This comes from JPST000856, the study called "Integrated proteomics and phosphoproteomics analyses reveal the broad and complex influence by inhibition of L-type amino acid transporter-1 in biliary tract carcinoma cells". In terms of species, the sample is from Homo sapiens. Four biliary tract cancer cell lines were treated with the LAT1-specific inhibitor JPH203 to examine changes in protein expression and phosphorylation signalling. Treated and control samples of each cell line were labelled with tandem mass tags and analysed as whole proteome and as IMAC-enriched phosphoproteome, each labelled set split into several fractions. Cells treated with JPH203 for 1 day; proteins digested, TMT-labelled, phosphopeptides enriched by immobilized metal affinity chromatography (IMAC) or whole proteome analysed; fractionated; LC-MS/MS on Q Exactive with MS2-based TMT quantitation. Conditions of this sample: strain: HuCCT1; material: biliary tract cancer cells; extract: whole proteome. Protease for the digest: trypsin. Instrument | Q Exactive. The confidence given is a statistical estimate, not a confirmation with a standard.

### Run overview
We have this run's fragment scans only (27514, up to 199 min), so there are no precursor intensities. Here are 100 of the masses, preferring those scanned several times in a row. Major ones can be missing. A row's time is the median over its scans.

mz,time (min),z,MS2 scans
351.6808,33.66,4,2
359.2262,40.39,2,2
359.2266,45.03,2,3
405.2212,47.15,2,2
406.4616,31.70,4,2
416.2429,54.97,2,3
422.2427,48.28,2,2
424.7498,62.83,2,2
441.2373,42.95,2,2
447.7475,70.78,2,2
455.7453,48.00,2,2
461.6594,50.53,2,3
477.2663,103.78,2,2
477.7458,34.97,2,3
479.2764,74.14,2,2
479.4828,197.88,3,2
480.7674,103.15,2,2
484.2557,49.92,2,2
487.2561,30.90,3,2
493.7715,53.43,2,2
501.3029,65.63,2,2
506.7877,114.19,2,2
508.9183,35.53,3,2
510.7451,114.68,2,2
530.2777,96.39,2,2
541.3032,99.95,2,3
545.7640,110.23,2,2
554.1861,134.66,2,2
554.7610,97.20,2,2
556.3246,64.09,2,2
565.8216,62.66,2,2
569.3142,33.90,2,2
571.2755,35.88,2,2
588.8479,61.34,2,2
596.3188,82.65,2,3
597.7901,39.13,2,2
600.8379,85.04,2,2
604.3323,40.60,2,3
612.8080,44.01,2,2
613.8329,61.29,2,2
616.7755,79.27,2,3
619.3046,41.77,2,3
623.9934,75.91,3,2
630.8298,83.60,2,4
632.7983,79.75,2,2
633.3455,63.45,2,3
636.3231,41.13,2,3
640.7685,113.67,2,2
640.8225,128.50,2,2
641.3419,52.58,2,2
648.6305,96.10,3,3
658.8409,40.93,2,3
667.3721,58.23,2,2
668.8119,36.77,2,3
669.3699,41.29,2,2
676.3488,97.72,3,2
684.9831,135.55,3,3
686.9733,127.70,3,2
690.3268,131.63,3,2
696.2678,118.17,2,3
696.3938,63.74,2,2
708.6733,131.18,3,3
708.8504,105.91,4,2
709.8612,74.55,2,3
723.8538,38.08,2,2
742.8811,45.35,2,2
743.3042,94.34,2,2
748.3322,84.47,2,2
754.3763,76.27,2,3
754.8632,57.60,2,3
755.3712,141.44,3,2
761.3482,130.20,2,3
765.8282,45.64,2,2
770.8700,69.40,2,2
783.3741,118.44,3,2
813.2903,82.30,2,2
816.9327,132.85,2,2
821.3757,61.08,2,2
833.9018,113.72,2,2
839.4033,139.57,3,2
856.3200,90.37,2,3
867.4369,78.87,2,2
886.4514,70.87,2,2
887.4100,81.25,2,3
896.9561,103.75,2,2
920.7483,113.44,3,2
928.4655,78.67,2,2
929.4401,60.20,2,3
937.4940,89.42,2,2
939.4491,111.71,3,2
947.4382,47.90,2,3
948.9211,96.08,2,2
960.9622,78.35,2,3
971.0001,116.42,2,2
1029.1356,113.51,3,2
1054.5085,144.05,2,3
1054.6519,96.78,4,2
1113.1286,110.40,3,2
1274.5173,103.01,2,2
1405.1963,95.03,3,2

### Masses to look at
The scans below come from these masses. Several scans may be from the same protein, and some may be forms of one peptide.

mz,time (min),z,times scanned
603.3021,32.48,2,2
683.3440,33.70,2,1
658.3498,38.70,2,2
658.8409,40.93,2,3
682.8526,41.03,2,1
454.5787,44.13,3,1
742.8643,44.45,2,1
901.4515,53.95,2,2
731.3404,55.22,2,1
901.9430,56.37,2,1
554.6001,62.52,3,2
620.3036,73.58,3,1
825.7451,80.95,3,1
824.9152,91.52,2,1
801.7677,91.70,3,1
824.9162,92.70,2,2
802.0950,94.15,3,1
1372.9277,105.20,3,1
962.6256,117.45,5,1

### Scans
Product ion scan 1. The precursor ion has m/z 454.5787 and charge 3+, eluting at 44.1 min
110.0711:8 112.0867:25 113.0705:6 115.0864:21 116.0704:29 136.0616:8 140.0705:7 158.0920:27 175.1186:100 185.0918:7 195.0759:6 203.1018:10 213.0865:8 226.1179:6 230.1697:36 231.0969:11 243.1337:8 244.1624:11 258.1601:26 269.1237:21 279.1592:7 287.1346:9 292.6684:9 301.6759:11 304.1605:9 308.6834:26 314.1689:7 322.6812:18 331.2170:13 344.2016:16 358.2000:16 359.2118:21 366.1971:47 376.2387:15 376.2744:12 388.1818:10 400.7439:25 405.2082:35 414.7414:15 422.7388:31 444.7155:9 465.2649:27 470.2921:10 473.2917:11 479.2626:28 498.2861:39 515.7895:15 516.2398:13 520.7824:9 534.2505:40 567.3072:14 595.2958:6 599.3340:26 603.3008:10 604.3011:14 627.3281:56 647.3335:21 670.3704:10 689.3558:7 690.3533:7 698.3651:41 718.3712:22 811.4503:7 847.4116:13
Fragment matches:
- 175.1186: y1
- 627.3281: b3-NH3
- 698.3651: b4-NH3
- 534.2505: y4
- 498.2861: b2-NH3
- 230.1697: intact tag
- 405.2082: y3
- 479.2626: b6++
- 158.0920: y1-NH3
- 258.1601: b2++
- 112.0867: imm. R-NH3
- 718.3712: y6
- 647.3335: y5
- 359.2118: b1
- 322.6812: b3++
- 358.2000: b4++
- 414.7414: b5++
- 331.2170: a1
- 516.2398: y4-H2O
- 847.4116: y7
- 231.0969: int ET
- 203.1018: int ET-CO
- 388.1818: y3-NH3
- 304.1605: y2
- 520.7824: b7-H2O++
- 287.1346: y2-NH3
- 243.1337: int LE
- 213.0865: int ET-H2O
- 314.1689: b3-NH3++
- 811.4503: b5-NH3
Best match: [TMT6plex]-EREALETER (prob. 0.99)
Source protein: Tyrosine--tRNA ligase, mitochondrial (YARS2, Q9Y2Z4)

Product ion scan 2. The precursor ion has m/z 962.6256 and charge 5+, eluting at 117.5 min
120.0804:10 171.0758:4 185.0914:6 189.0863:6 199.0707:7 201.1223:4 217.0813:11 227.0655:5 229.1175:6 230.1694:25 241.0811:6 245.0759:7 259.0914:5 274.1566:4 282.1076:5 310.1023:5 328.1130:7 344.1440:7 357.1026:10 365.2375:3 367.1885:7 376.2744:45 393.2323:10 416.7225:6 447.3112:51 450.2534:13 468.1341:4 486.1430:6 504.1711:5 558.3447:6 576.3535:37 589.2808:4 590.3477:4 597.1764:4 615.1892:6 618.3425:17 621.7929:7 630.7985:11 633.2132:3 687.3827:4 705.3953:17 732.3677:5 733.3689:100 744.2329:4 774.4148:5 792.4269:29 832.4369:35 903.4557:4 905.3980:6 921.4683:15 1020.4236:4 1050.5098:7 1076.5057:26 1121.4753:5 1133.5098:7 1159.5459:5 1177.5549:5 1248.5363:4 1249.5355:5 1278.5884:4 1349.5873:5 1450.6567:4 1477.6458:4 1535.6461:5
Fragment matches: no assignments
Best match: no reliable match

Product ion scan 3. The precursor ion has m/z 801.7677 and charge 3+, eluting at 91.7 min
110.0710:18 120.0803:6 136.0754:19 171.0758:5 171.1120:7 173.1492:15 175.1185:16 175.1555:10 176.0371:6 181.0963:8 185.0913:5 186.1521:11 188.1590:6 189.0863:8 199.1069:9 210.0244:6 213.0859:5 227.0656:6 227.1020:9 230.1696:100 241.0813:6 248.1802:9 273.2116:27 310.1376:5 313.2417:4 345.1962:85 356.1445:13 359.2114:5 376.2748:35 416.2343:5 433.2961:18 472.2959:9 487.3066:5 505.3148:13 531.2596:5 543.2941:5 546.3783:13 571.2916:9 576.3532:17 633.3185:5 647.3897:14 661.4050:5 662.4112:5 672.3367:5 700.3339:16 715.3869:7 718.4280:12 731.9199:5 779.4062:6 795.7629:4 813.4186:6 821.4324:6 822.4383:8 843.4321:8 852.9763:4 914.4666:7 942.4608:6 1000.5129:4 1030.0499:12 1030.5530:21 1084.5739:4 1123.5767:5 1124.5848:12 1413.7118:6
Fragment matches:
- 230.1696: intact tag
- 345.1962: b1
- 376.2748: y1
- 1030.5530: y14++ isotope
- 576.3532: y3
- 700.3339: b4
- 647.3897: y4
- 356.1445: int PEE
- 505.3148: y2
- 1030.0499: y14++
- 718.4280: y5
- 571.2916: b3
- 843.4321: b10++
- 914.4666: b12++
- 942.4608: b6
- 813.4186: b5
- 779.4062: b9++
- 487.3066: y2-H2O
- 672.3367: a4
- 543.2941: a3
- 795.7629: precursor-H2O+++
Best match: [TMT6plex]-DPEEIEK[TMT6plex]EEQAAAEK[TMT6plex] (prob. 0.99)
Source protein: Small ribosomal subunit protein uS2B (RPSA2, A0A8I5KQE6) (or a close relative)

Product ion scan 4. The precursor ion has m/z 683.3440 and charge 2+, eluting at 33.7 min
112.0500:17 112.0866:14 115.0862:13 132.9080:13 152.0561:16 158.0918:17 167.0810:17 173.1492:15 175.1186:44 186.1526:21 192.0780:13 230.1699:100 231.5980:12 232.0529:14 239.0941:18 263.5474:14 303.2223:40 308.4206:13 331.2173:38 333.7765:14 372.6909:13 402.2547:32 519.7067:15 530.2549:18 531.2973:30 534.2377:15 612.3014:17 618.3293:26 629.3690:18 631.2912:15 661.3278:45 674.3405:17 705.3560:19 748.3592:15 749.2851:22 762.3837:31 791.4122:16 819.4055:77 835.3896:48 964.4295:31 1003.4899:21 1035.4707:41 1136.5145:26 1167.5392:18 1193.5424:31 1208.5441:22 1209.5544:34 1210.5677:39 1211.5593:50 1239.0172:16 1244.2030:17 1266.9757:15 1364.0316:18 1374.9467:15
Fragment matches:
- 230.1699: intact tag
- 819.4055: b7
- 835.3896: y9
- 661.3278: y7
- 175.1186: y1
- 1035.4707: y11
- 303.2223: a1
- 331.2173: b1
- 402.2547: b2
- 762.3837: b6
- 964.4295: y10
- 531.2973: b3
- 618.3293: b4
- 1003.4899: b9
- 705.3560: b5
- 530.2549: y5-NH3
- 674.3405: precursor-H2O++
- 158.0918: y1-NH3
- 791.4122: a7
- 748.3592: y8
- 112.0866: imm. R-NH3
Best match: [TMT6plex]-TAESSGGPSTSR (prob. 0.99)
Source protein: General transcription and DNA repair factor IIH helicase/translocase subunit XPB (ERCC3, P19447)

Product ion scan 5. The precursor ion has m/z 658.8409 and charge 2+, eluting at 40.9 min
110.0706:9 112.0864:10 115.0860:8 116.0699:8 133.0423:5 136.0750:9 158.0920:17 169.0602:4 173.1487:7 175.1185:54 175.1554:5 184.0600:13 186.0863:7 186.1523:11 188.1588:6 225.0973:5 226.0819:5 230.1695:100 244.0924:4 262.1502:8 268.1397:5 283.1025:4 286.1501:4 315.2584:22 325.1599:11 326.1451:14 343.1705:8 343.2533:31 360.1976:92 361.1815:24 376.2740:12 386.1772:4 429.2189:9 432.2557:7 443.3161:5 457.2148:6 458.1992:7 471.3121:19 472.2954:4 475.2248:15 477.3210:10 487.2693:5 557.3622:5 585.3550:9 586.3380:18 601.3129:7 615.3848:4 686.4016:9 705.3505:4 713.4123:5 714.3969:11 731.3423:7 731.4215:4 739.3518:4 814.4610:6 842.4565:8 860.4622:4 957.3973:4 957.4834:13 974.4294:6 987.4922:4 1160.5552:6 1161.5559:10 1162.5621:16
Fragment matches:
- 230.1695: intact tag
- 360.1976: y3
- 175.1185: y1
- 343.2533: b1
- 315.2584: a1
- 471.3121: b2
- 586.3380: b3
- 158.0920: y1-NH3
- 475.2248: y4
- 957.4834: b6
- 714.3969: b4
- 112.0864: imm. R-NH3
- 686.4016: a4
- 842.4565: b5
- 343.1705: y3-NH3
- 186.0863: int GQ
- 731.3423: y6
- 458.1992: y4-NH3
- 974.4294: y8
- 814.4610: a5
- 457.2148: y4-H2O
- 443.3161: a2
- 957.3973: y8-NH3
- 244.0924: int QN[Deamidated]
- 286.1501: y2-NH3
Best match: [TMT6plex]-LQN[Deamidated]QQN[Deamidated]GQR (prob. 0.80); else [TMT6plex]-LQ[Deamidated]NQQN[Deamidated]GQR (prob. 0.10); else [TMT6plex]-LQNQQ[Deamidated]N[Deamidated]GQR (prob. 0.05)
The site of the modification is ambiguous.
Source protein: Mitochondrial glutamate carrier 1 (SLC25A22, Q9H936)

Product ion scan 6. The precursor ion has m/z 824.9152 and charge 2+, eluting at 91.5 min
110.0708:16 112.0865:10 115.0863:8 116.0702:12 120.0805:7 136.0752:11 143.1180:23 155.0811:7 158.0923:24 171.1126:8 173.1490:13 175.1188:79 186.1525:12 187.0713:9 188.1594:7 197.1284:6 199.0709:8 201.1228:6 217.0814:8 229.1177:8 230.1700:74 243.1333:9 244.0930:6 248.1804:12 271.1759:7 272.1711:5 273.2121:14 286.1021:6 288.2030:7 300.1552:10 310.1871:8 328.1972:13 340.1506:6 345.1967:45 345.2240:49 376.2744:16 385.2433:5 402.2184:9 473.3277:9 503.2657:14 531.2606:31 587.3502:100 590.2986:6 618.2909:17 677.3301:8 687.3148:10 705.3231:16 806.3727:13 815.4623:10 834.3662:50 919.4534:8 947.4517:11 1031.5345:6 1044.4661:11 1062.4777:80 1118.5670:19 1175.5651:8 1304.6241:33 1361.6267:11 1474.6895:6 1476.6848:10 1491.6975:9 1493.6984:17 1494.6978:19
Fragment matches:
- 587.3502: y5
- 1062.4777: b8
- 175.1188: y1
- 230.1700: intact tag
- 834.3662: b6
- 345.2240: y3
- 345.1967: b1
- 531.2606: b3
- 158.0923: y1-NH3
- 143.1180: int GI-CO
- 1118.5670: y10
- 618.2909: b4
- 705.3231: b5
- 503.2657: a3
- 328.1972: y3-NH3
- 806.3727: a6
- 1044.4661: b8-H2O
- 1361.6267: b11
- 947.4517: b7
- 815.4623: y7
- 687.3148: b5-H2O
- 112.0865: imm. R-NH3
- 300.1552: int LQ[Deamidated]G
- 402.2184: b2
- 187.0713: int GE
- 243.1333: int EL
- 1175.5651: b9
- 677.3301: a5
- 217.0814: int ES
- 171.1126: int GI
- 199.0709: int ES-H2O
- 229.1177: int LD
- 919.4534: a7
- 271.1759: y2-NH3
- 288.2030: y2
- 590.2986: a4
- 1031.5345: y9
- 201.1228: int LD-CO
Best match: [TMT6plex]-N[Deamidated]GESSELDLQ[Deamidated]GIR (prob. 0.99)
Source protein: Protein canopy homolog 2 (CNPY2, Q9Y2B0)

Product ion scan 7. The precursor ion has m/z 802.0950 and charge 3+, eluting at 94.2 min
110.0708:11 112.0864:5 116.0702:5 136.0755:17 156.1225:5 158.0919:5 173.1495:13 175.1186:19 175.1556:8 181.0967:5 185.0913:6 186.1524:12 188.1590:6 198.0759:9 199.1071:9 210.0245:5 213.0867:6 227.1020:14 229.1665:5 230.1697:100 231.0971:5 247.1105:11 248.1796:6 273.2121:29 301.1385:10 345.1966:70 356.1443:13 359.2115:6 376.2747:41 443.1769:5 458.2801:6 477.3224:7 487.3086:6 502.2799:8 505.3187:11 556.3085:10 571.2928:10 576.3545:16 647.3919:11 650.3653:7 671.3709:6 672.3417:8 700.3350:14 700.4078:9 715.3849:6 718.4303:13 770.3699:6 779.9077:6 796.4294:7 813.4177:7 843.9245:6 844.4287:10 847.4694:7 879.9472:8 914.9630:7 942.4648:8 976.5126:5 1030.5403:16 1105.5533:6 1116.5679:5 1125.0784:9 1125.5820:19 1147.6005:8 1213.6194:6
Against scan 3, this peptide measures about 0.98 Da heavier. Shared peaks include scan 3's b4, b5, b6, y1, y2, y3, y4 and y5. Moved by the same mass, divided by the ion's charge: that scan's b10++ to 843.9245, b12++ to 914.9630, y14++ to 1030.5403.
Fragment matches:
- 230.1697: intact tag
- 345.1966: b1
- 376.2747: y1
- 576.3545: y3
- 1030.5403: y14++
- 700.3350: b4
- 718.4303: y5
- 356.1443: int PEE
- 505.3187: y2
- 647.3919: y4
- 844.4287: b10++ isotope
- 571.2928: b3
- 672.3417: a4
- 942.4648: b6
- 650.3653: b7++
- 813.4177: b5
- 796.4294: y10++
- 914.9630: b12++
- 847.4694: y6
- 487.3086: y2-H2O
- 843.9245: b10++
- 1105.5533: y8
- 976.5126: y7
Best match: [TMT6plex]-DPEEIEK[TMT6plex]EEQ[Deamidated]AAAEK[TMT6plex] (prob. 0.99)
Source protein: Small ribosomal subunit protein uS2B (RPSA2, A0A8I5KQE6) (or a close relative)

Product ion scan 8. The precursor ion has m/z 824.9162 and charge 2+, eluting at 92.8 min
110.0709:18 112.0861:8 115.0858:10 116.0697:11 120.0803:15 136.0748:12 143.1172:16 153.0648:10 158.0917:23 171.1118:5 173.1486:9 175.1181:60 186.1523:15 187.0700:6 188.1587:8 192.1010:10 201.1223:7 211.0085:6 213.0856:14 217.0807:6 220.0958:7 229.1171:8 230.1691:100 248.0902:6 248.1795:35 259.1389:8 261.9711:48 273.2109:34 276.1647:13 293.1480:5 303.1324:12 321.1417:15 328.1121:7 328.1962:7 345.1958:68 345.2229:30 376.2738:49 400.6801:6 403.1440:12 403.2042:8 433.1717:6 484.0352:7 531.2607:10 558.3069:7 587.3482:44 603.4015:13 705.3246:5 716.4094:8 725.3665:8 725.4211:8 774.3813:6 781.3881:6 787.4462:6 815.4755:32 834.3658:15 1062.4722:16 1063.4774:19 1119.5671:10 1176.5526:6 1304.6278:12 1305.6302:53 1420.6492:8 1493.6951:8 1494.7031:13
Same precursor as scan 6. Shared peaks include that scan's b1, b3, b5, b6, b8, y1, y3 and y5.
Fragment matches:
- 230.1691: intact tag
- 345.1958: b1
- 175.1181: y1
- 587.3482: y5
- 345.2229: y3
- 158.0917: y1-NH3
- 1063.4774: b8 isotope
- 1062.4722: b8
- 834.3658: b6
- 531.2607: b3
- 112.0861: imm. R-NH3
- 328.1962: y3-NH3
- 705.3246: b5
Best match: [TMT6plex]-N[Deamidated]GESSELDLQ[Deamidated]GIR (prob. 0.99)
Source protein: Protein canopy homolog 2 (CNPY2, Q9Y2B0)

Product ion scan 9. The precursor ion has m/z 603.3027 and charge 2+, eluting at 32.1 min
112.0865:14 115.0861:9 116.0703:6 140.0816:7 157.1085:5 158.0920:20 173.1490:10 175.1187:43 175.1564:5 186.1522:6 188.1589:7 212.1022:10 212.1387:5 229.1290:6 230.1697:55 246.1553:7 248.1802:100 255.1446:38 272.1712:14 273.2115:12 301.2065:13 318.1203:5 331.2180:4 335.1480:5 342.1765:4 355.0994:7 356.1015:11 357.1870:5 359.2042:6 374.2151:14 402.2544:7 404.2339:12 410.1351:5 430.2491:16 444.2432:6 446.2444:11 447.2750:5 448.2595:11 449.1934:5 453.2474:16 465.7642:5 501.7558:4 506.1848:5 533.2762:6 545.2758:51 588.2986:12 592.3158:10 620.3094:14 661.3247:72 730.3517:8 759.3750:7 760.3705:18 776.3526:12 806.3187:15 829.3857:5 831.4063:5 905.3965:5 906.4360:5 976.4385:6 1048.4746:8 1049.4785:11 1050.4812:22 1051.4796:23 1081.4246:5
Fragment matches:
- 661.3247: y7
- 230.1697: intact tag
- 545.2758: b3
- 175.1187: y1
- 255.1446: y2-NH3
- 158.0920: y1-NH3
- 760.3705: b6
- 430.2491: b2
- 112.0865: imm. R-NH3
- 272.1712: y2
- 301.2065: b1
- 273.2115: a1
- 776.3526: y8
- 402.2544: a2
- 359.2042: y3
- 829.3857: b7-H2O
- 157.1085: y1-H2O
- 905.3965: y9
- 342.1765: y3-NH3
Best match: [TMT6plex]-AEN[Deamidated]GTGSSPR (prob. 0.99)
Source protein: Exosome complex component RRP46 (EXOSC5, Q9NQT4)

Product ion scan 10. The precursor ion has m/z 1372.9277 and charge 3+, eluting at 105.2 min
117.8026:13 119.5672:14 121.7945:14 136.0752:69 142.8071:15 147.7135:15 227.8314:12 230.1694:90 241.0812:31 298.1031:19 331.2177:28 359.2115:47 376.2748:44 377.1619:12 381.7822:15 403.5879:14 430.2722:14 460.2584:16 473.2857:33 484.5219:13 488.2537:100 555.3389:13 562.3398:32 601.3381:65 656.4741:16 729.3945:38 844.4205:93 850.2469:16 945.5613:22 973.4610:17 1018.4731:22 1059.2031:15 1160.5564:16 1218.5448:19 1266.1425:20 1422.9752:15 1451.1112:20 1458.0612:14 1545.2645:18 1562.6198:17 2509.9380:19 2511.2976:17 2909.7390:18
Fragment matches:
- 488.2537: b2
- 844.4205: b5
- 230.1694: intact tag
- 136.0752: imm. Y
- 601.3381: b3
- 359.2115: b1
- 376.2748: y1
- 729.3945: b4
- 473.2857: y7++
- 562.3398: y3
- 331.2177: a1
- 945.5613: y7
- 2509.9380: b19-NH3
- 973.4610: b6
- 1562.6198: b11
- 460.2584: a2
Best match: [TMT6plex]-EEIQDEEDDDDYVEEGEEEEEEEEGGLRGEK[TMT6plex] (prob. 0.90)
Source protein: Acidic leucine-rich nuclear phosphoprotein 32 family member E (ANP32E, Q9BTT0)

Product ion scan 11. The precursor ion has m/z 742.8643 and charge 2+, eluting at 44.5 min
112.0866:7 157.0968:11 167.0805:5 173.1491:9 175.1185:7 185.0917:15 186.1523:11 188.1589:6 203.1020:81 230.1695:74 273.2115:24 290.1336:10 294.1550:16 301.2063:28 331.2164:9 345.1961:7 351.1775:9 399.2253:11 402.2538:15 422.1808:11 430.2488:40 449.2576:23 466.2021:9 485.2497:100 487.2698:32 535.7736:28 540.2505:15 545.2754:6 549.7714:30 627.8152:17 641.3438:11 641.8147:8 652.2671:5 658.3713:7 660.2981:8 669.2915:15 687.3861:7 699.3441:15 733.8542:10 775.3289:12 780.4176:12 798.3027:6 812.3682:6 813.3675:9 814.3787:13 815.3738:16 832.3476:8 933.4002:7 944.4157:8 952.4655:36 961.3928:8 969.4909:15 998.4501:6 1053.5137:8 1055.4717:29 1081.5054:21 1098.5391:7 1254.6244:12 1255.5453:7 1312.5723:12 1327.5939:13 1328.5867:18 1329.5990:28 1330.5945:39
Fragment matches:
- 485.2497: b8++
- 203.1020: y2
- 230.1695: intact tag
- 430.2488: b2
- 952.4655: b8-NH3
- 487.2698: b3
- 549.7714: b9++
- 1055.4717: y11
- 301.2063: b1
- 273.2115: a1
- 1081.5054: b9-NH3
- 185.0917: y2-H2O
- 969.4909: b8
- 402.2538: a2
- 780.4176: b6-NH3
- 399.2253: b6++
- 641.3438: b5
- 733.8542: precursor-H2O++
- 290.1336: y3
- 641.8147: b11++
- 112.0866: imm. R-NH3
- 1098.5391: b9
- 998.4501: y10
Best match: [TMT6plex]-AEGPGRGDEPSPS (prob. 0.99)
Source protein: ATPase family AAA domain-containing protein 3A (ATAD3A, Q9NVI7)

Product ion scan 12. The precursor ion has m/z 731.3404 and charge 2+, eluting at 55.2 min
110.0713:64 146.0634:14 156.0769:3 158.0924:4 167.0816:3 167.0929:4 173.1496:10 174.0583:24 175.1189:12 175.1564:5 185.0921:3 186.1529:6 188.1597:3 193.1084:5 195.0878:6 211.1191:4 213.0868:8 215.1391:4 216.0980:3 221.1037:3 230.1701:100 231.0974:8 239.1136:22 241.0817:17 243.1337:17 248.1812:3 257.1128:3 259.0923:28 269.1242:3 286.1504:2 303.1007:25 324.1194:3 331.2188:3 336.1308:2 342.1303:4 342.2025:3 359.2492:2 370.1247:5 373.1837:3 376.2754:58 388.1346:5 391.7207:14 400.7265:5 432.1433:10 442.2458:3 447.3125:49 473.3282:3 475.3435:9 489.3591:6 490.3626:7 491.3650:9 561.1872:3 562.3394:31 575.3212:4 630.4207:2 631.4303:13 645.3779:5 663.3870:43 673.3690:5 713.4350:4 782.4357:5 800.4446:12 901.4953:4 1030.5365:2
Fragment matches:
- 230.1701: intact tag
- 110.0713: imm. H
- 376.2754: y1
- 447.3125: y2
- 663.3870: y4
- 562.3394: y3
- 259.0923: int EE
- 303.1007: b2
- 174.0583: b1
- 239.1136: int TH
- 241.0817: int EE-H2O
- 391.7207: y5-H2O++
- 146.0634: a1
- 800.4446: y5
- 432.1433: b3
- 213.0868: int ET-H2O
- 231.0974: int ET
- 370.1247: int EEE-H2O
- 400.7265: y5++
- 388.1346: int EEE
- 645.3779: y4-H2O
- 782.4357: y5-H2O
- 901.4953: y6
- 211.1191: int TH-CO
- 221.1037: int TH-H2O
- 561.1872: b4
- 442.2458: y6-H2O++
- 1030.5365: y7
- 359.2492: y1-NH3
Best match: [Acetyl]-MEEETHTDAK[TMT6plex] (prob. 0.99)
Source protein: Exosome complex component RRP46 (EXOSC5, Q9NQT4)

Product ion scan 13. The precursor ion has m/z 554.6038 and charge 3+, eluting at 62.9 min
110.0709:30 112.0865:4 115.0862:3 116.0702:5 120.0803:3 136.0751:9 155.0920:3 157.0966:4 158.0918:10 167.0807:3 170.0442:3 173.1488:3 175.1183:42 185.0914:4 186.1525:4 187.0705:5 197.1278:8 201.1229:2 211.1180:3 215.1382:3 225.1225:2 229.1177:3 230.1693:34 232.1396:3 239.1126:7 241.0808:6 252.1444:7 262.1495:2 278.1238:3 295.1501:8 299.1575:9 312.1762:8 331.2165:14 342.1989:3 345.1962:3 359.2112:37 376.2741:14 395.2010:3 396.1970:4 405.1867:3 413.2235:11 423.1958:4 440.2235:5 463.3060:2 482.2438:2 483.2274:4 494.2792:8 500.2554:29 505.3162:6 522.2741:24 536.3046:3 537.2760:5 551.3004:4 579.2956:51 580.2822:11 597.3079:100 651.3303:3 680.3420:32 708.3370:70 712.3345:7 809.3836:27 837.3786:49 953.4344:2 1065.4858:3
Fragment matches:
- 597.3079: y5
- 708.3370: b4
- 579.2956: b3
- 837.3786: b5
- 175.1183: y1
- 359.2112: b1
- 230.1693: intact tag
- 680.3420: a4
- 110.0709: imm. H
- 500.2554: y4
- 809.3836: a5
- 522.2741: b2
- 331.2165: a1
- 413.2235: y3
- 580.2822: y5-NH3
- 158.0918: y1-NH3
- 299.1575: y5++
- 136.0751: imm. Y
- 312.1762: y2
- 494.2792: a2
- 295.1501: y2-NH3
- 712.3345: y6
- 239.1126: int TH
- 187.0705: int GE
- 185.0914: int PS
- 157.0966: int PS-CO
- 396.1970: y3-NH3
- 112.0865: imm. R-NH3
- 551.3004: a3
- 423.1958: int PSTH
- 483.2274: y4-NH3
- 1065.4858: b7
- 167.0807: int PS-H2O
- 211.1180: int TH-CO
- 229.1177: int ID
- 201.1229: int ID-CO
- 482.2438: y4-H2O
Best match: [TMT6plex]-EYGEQ[Deamidated]IDPSTHR (prob. 0.99)
Source protein: Protein canopy homolog 2 (CNPY2, Q9Y2B0)

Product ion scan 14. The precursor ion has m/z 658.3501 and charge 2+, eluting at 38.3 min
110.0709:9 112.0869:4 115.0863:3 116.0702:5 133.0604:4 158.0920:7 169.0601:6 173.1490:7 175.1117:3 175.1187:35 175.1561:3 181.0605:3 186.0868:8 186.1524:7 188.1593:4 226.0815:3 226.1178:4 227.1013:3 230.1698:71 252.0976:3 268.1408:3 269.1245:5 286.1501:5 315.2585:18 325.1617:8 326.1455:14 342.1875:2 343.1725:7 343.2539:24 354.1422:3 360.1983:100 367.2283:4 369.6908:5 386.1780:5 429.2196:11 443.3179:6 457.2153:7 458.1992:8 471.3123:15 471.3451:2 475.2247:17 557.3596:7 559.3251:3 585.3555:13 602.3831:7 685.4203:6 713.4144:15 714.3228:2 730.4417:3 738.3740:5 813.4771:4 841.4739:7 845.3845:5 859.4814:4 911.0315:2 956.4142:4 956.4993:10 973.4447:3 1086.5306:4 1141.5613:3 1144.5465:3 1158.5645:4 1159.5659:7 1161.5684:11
Fragment matches:
- 360.1983: y3
- 230.1698: intact tag
- 175.1187: y1
- 343.2539: b1
- 315.2585: a1
- 475.2247: y4
- 471.3123: b2
- 713.4144: b4
- 585.3555: b3
- 956.4993: b6
- 186.0868: int GQ
- 458.1992: y4-NH3
- 457.2153: y4-H2O
- 158.0920: y1-NH3
- 343.1725: y3-NH3
- 841.4739: b5
- 557.3596: a3
- 685.4203: a4
- 443.3179: a2
- 286.1501: y2-NH3
- 845.3845: y7
- 956.4142: y8-NH3
- 813.4771: a5
- 112.0869: imm. R-NH3
- 973.4447: y8
- 342.1875: y3-H2O
- 714.3228: y6-NH3
Best match: [TMT6plex]-LQNQQN[Deamidated]GQR (prob. 0.99)
Source protein: Mitochondrial glutamate carrier 1 (SLC25A22, Q9H936)

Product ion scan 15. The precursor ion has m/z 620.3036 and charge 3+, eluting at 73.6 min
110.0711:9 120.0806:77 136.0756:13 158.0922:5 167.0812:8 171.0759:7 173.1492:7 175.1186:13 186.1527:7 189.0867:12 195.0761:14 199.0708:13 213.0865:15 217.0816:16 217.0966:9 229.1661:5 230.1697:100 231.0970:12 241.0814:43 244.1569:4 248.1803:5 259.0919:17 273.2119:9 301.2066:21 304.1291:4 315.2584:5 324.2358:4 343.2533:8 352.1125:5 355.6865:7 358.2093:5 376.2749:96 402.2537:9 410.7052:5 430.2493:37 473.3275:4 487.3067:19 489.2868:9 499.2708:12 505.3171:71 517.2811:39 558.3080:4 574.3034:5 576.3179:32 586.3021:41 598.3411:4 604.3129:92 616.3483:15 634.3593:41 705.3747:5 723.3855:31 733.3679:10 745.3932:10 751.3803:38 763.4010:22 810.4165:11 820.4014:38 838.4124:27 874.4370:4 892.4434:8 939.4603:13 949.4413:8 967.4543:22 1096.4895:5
Fragment matches:
- 230.1697: intact tag
- 376.2749: y1
- 604.3129: b4
- 120.0806: imm. F
- 505.3171: y2
- 241.0814: int EE-H2O
- 634.3593: y3
- 586.3021: b4-H2O
- 517.2811: b3
- 751.3803: b5
- 820.4014: b6-H2O
- 430.2493: b2
- 576.3179: a4
- 723.3855: a5
- 838.4124: b6
- 763.4010: y4
- 967.4543: b7
- 301.2066: b1
- 487.3067: y2-H2O
- 259.0919: int EE
- 217.0816: int ES
- 616.3483: y3-H2O
- 199.0708: int ES-H2O
- 939.4603: a7
- 231.0970: int EE-CO
- 499.2708: b3-H2O
- 189.0867: int ES-CO
- 810.4165: a6
- 733.3679: b5-H2O
- 745.3932: y4-H2O
- 402.2537: a2
- 273.2119: a1
- 489.2868: a3
- 949.4413: b7-H2O
- 892.4434: y5
- 1096.4895: b8
- 244.1569: y2-H2O++
- 874.4370: y5-H2O
Best match: [TMT6plex]-AESSFSEEEEEK[TMT6plex] (prob. 0.99)
Source protein: COMM domain-containing protein 10 (COMMD10, Q9Y6G5)

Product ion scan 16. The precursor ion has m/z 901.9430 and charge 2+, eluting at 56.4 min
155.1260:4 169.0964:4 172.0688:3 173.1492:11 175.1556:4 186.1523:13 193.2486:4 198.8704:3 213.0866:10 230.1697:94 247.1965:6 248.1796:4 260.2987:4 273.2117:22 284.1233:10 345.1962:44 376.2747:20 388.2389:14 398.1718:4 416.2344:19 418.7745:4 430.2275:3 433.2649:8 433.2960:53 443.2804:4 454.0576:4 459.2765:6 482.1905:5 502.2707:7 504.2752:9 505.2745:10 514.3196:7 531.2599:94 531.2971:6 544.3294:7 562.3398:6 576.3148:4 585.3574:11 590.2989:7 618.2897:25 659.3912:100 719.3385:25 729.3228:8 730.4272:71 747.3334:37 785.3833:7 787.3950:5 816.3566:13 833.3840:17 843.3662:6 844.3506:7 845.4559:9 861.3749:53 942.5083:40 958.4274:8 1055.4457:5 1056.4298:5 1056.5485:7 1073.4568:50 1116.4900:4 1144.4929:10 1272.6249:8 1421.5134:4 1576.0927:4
Fragment matches:
- 659.3912: y4
- 531.2599: b3
- 230.1697: intact tag
- 730.4272: y5
- 433.2960: y2
- 861.3749: b6
- 1073.4568: b8
- 345.1962: b1
- 942.5083: y7
- 747.3334: b5
- 719.3385: a5
- 618.2897: b4
- 376.2747: y1
- 416.2344: b2
- 833.3840: a6
- 388.2389: a2
- 284.1233: int PDA
- 213.0866: int PD
- 1144.4929: b9
- 845.4559: y6
- 729.3228: b5-H2O
- 958.4274: b7
- 1272.6249: y10
- 590.2989: a4
- 844.3506: b6-NH3
- 1056.5485: y8
- 544.3294: y3-H2O
- 562.3398: y3
- 843.3662: b6-H2O
- 1055.4457: b8-H2O
- 1056.4298: b8-NH3
- 169.0964: int AP
Best match: [TMT6plex]-DADSQ[Deamidated]NPDAPEGK[TMT6plex] (prob. 0.99)
Source protein: Coatomer subunit alpha (COPA, P53621)

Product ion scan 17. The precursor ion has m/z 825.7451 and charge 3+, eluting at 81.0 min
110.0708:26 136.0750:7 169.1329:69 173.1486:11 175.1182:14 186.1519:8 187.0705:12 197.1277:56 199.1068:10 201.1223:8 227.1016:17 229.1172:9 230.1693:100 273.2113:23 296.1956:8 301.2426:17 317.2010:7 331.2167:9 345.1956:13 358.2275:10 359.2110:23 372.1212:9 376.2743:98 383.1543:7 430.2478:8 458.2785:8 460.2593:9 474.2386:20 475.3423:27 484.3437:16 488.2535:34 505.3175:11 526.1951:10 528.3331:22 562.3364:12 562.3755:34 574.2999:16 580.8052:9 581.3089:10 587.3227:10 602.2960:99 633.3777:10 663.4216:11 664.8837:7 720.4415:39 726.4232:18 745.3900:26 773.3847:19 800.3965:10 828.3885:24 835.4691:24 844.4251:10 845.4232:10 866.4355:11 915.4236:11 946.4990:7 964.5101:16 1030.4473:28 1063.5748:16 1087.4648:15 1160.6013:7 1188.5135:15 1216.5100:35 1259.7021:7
Fragment matches:
- 230.1693: intact tag
- 602.2960: b3
- 376.2743: y1
- 169.1329: int PV-CO
- 197.1277: int PV
- 720.4415: y5
- 1216.5100: b9
- 562.3755: y3
- 488.2535: b2
- 1030.4473: b7
- 475.3423: y2
- 828.3885: b5
- 835.4691: y6
- 359.2110: b1
- 227.1016: int PE
- 964.5101: y7
- 1063.5748: y8
- 574.2999: a3
- 1087.4648: b8
- 1188.5135: a9
- 187.0705: int GE
- 663.4216: y4
- 915.4236: b6
- 199.1068: int PE-CO
- 800.3965: a5
- 331.2167: a1
- 460.2593: a2
- 229.1172: int VE
- 296.1956: int PVV
- 201.1223: int VE-CO
- 1259.7021: y10
- 946.4990: y7-H2O
Best match: [TMT6plex]-EENPESDGEPVVEDGTSVK[TMT6plex] (prob. 0.99)
Source protein: Golgin subfamily A member 4 (GOLGA4, Q13439)

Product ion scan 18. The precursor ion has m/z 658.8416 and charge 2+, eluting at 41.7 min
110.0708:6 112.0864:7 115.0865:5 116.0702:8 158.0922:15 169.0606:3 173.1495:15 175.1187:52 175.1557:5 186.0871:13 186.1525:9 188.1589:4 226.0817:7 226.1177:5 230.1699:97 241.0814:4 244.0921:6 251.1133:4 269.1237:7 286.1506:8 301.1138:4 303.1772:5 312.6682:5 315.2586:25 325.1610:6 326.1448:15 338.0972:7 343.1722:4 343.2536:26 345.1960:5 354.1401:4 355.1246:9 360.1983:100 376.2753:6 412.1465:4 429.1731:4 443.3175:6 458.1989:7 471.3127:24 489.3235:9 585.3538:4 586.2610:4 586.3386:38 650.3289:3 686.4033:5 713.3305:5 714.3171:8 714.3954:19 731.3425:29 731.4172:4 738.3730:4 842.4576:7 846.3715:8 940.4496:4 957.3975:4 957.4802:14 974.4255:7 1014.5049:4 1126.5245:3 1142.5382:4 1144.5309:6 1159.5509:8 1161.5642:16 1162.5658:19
Against scan 14, the neutral mass is about 0.98 Da heavier. Shared peaks include that scan's b1, b2, y1 and y3. Moved by the same mass: that scan's b3 to 586.3386, b4 to 714.3954, b5 to 842.4576, b6 to 957.4802, y7 to 846.3715.
Fragment matches:
- 360.1983: y3
- 230.1699: intact tag
- 175.1187: y1
- 586.3386: b3
- 731.3425: y6
- 343.2536: b1
- 315.2586: a1
- 471.3127: b2
- 714.3954: b4
- 158.0922: y1-NH3
- 957.4802: b6
- 186.0871: int GQ
- 846.3715: y7
- 714.3171: y6-NH3
- 286.1506: y2-NH3
- 974.4255: y8
- 112.0864: imm. R-NH3
- 842.4576: b5
- 458.1989: y4-NH3
- 244.0921: int QN[Deamidated]
- 443.3175: a2
- 303.1772: y2
- 686.4033: a4
- 586.2610: y5-NH3
- 429.1731: int QQN[Deamidated]G
- 301.1138: int QN[Deamidated]G
- 343.1722: y3-NH3
- 1014.5049: b7
- 940.4496: b6-NH3
- 957.3975: y8-NH3
- 650.3289: precursor-NH3++
Best match: [TMT6plex]-LQN[Deamidated]QQN[Deamidated]GQR (prob. 0.99)
Source protein: Mitochondrial glutamate carrier 1 (SLC25A22, Q9H936)

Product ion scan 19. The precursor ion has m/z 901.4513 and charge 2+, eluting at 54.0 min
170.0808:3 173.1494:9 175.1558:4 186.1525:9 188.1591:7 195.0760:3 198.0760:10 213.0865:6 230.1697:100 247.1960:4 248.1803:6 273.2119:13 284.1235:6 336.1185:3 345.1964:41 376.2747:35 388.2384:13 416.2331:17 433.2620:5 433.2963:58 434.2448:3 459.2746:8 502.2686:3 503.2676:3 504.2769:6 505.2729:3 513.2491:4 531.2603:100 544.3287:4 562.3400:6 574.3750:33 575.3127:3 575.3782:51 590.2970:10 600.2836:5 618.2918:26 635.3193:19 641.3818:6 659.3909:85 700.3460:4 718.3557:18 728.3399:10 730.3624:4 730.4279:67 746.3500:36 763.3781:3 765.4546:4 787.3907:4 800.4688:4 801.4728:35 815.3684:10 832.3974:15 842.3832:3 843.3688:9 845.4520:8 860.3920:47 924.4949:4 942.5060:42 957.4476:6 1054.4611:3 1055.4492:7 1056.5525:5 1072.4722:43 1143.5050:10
Relative to scan 16, this peptide measures about 0.98 Da lighter. The peaks in common include that scan's y1, y2, y3, y4, y5, y6, y7 and y8. Shifted by that mass: scan 16's b5 to 746.3500, b6 to 860.3920, b7 to 957.4476, b8 to 1072.4722, b9 to 1143.5050.
Fragment matches:
- 230.1697: intact tag
- 531.2603: b3
- 659.3909: y4
- 730.4279: y5
- 433.2963: y2
- 860.3920: b6
- 1072.4722: b8
- 942.5060: y7
- 345.1964: b1
- 746.3500: b5
- 376.2747: y1
- 618.2918: b4
- 718.3557: a5
- 416.2331: b2
- 832.3974: a6
- 388.2384: a2
- 728.3399: b5-H2O
- 1143.5050: b9
- 590.2970: a4
- 843.3688: b6-NH3
- 845.4520: y6
- 1055.4492: b8-NH3
- 957.4476: b7
- 213.0865: int PD
- 562.3400: y3
- 284.1235: int PDA
- 641.3818: y4-H2O
- 1056.5525: y8
- 600.2836: b4-H2O
- 513.2491: b3-H2O
- 544.3287: y3-H2O
- 924.4949: y7-H2O
- 842.3832: b6-H2O
- 1054.4611: b8-H2O
- 503.2676: a3
Best match: [TMT6plex]-DADSQNPDAPEGK[TMT6plex] (prob. 0.99)
Source protein: Coatomer subunit alpha (COPA, P53621)

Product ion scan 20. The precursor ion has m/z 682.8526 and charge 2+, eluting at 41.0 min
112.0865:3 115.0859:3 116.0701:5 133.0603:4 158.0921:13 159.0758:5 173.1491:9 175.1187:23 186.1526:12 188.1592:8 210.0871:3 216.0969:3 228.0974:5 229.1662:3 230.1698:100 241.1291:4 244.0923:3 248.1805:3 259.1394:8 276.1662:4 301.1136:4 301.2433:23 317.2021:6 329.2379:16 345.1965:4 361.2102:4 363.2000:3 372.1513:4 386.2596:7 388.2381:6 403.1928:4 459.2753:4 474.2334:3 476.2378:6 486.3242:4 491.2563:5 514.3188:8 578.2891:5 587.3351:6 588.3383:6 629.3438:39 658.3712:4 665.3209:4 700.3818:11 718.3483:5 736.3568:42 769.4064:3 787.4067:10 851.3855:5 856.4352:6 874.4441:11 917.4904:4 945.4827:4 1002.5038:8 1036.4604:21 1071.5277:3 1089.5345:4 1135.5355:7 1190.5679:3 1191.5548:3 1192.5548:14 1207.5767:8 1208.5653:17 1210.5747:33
Fragment matches:
- 230.1698: intact tag
- 736.3568: y8
- 629.3438: b4
- 175.1187: y1
- 301.2433: a1
- 1036.4604: y11
- 329.2379: b1
- 158.0921: y1-NH3
- 874.4441: b7
- 700.3818: b5
- 787.4067: b6
- 259.1394: y2-NH3
- 514.3188: b3
- 1002.5038: b9
- 386.2596: b2
- 856.4352: b7-H2O
- 578.2891: y6
- 491.2563: y5
- 851.3855: y9
- 159.0758: int AS
- 718.3483: y8-H2O
- 945.4827: b8
- 301.1136: int GQD
- 276.1662: y2
- 372.1513: int GQDA
- 403.1928: y4-NH3
- 486.3242: a3
- 917.4904: a8
- 665.3209: y7
- 1089.5345: b10
- 244.0923: int QD
- 363.2000: y3
- 474.2334: y5-NH3
- 769.4064: b6-H2O
- 216.0969: int SAG
- 112.0865: imm. R-NH3
- 1071.5277: b10-H2O
Best match: [TMT6plex]-VGQDASSAGSTR (prob. 0.99)
Source protein: Ephrin-B2 (EFNB2, P52799)

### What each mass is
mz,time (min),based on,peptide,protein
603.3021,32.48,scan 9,[TMT6plex]-AEN[Deamidated]GTGSSPR,EXOSC5
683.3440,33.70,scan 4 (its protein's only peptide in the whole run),[TMT6plex]-TAESSGGPSTSR,ERCC3 (rests on one peptide)
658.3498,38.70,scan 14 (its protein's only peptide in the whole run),[TMT6plex]-LQNQQN[Deamidated]GQR,SLC25A22 (rests on one peptide)
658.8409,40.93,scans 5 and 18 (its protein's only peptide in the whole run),[TMT6plex]-LQN[Deamidated]QQN[Deamidated]GQR,SLC25A22 (rests on one peptide)
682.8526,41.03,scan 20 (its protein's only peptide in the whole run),[TMT6plex]-VGQDASSAGSTR,EFNB2 (rests on one peptide)
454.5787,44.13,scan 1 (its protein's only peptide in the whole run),[TMT6plex]-EREALETER,YARS2 (rests on one peptide)
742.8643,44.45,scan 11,[TMT6plex]-AEGPGRGDEPSPS,ATAD3A
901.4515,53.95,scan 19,[TMT6plex]-DADSQNPDAPEGK[TMT6plex],COPA
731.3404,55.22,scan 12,[Acetyl]-MEEETHTDAK[TMT6plex],EXOSC5
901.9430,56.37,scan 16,[TMT6plex]-DADSQ[Deamidated]NPDAPEGK[TMT6plex],COPA
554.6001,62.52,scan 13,[TMT6plex]-EYGEQ[Deamidated]IDPSTHR,CNPY2
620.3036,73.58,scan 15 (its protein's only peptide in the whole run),[TMT6plex]-AESSFSEEEEEK[TMT6plex],COMMD10 (rests on one peptide)
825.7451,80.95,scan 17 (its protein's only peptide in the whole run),[TMT6plex]-EENPESDGEPVVEDGTSVK[TMT6plex],GOLGA4 (rests on one peptide)
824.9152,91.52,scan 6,[TMT6plex]-N[Deamidated]GESSELDLQ[Deamidated]GIR,CNPY2
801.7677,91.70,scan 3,[TMT6plex]-DPEEIEK[TMT6plex]EEQAAAEK[TMT6plex],RPSA2 (or a close relative)
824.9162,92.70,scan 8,[TMT6plex]-N[Deamidated]GESSELDLQ[Deamidated]GIR,CNPY2
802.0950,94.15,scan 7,[TMT6plex]-DPEEIEK[TMT6plex]EEQ[Deamidated]AAAEK[TMT6plex],RPSA2 (or a close relative)
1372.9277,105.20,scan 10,[TMT6plex]-EEIQDEEDDDDYVEEGEEEEEEEEGGLRGEK[TMT6plex],ANP32E
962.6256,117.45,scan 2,unlabelled,-

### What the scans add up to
- Scans 6, 8 and 13: 2 peptides of Protein canopy homolog 2 (CNPY2, Q9Y2B0). These scans cover residues 91-102 and 112-124 of its 182 residues.
- Scans 9 and 12: 2 peptides of Exosome complex component RRP46 (EXOSC5, Q9NQT4). These scans cover residues 1-10 and 13-22 of its 235 residues.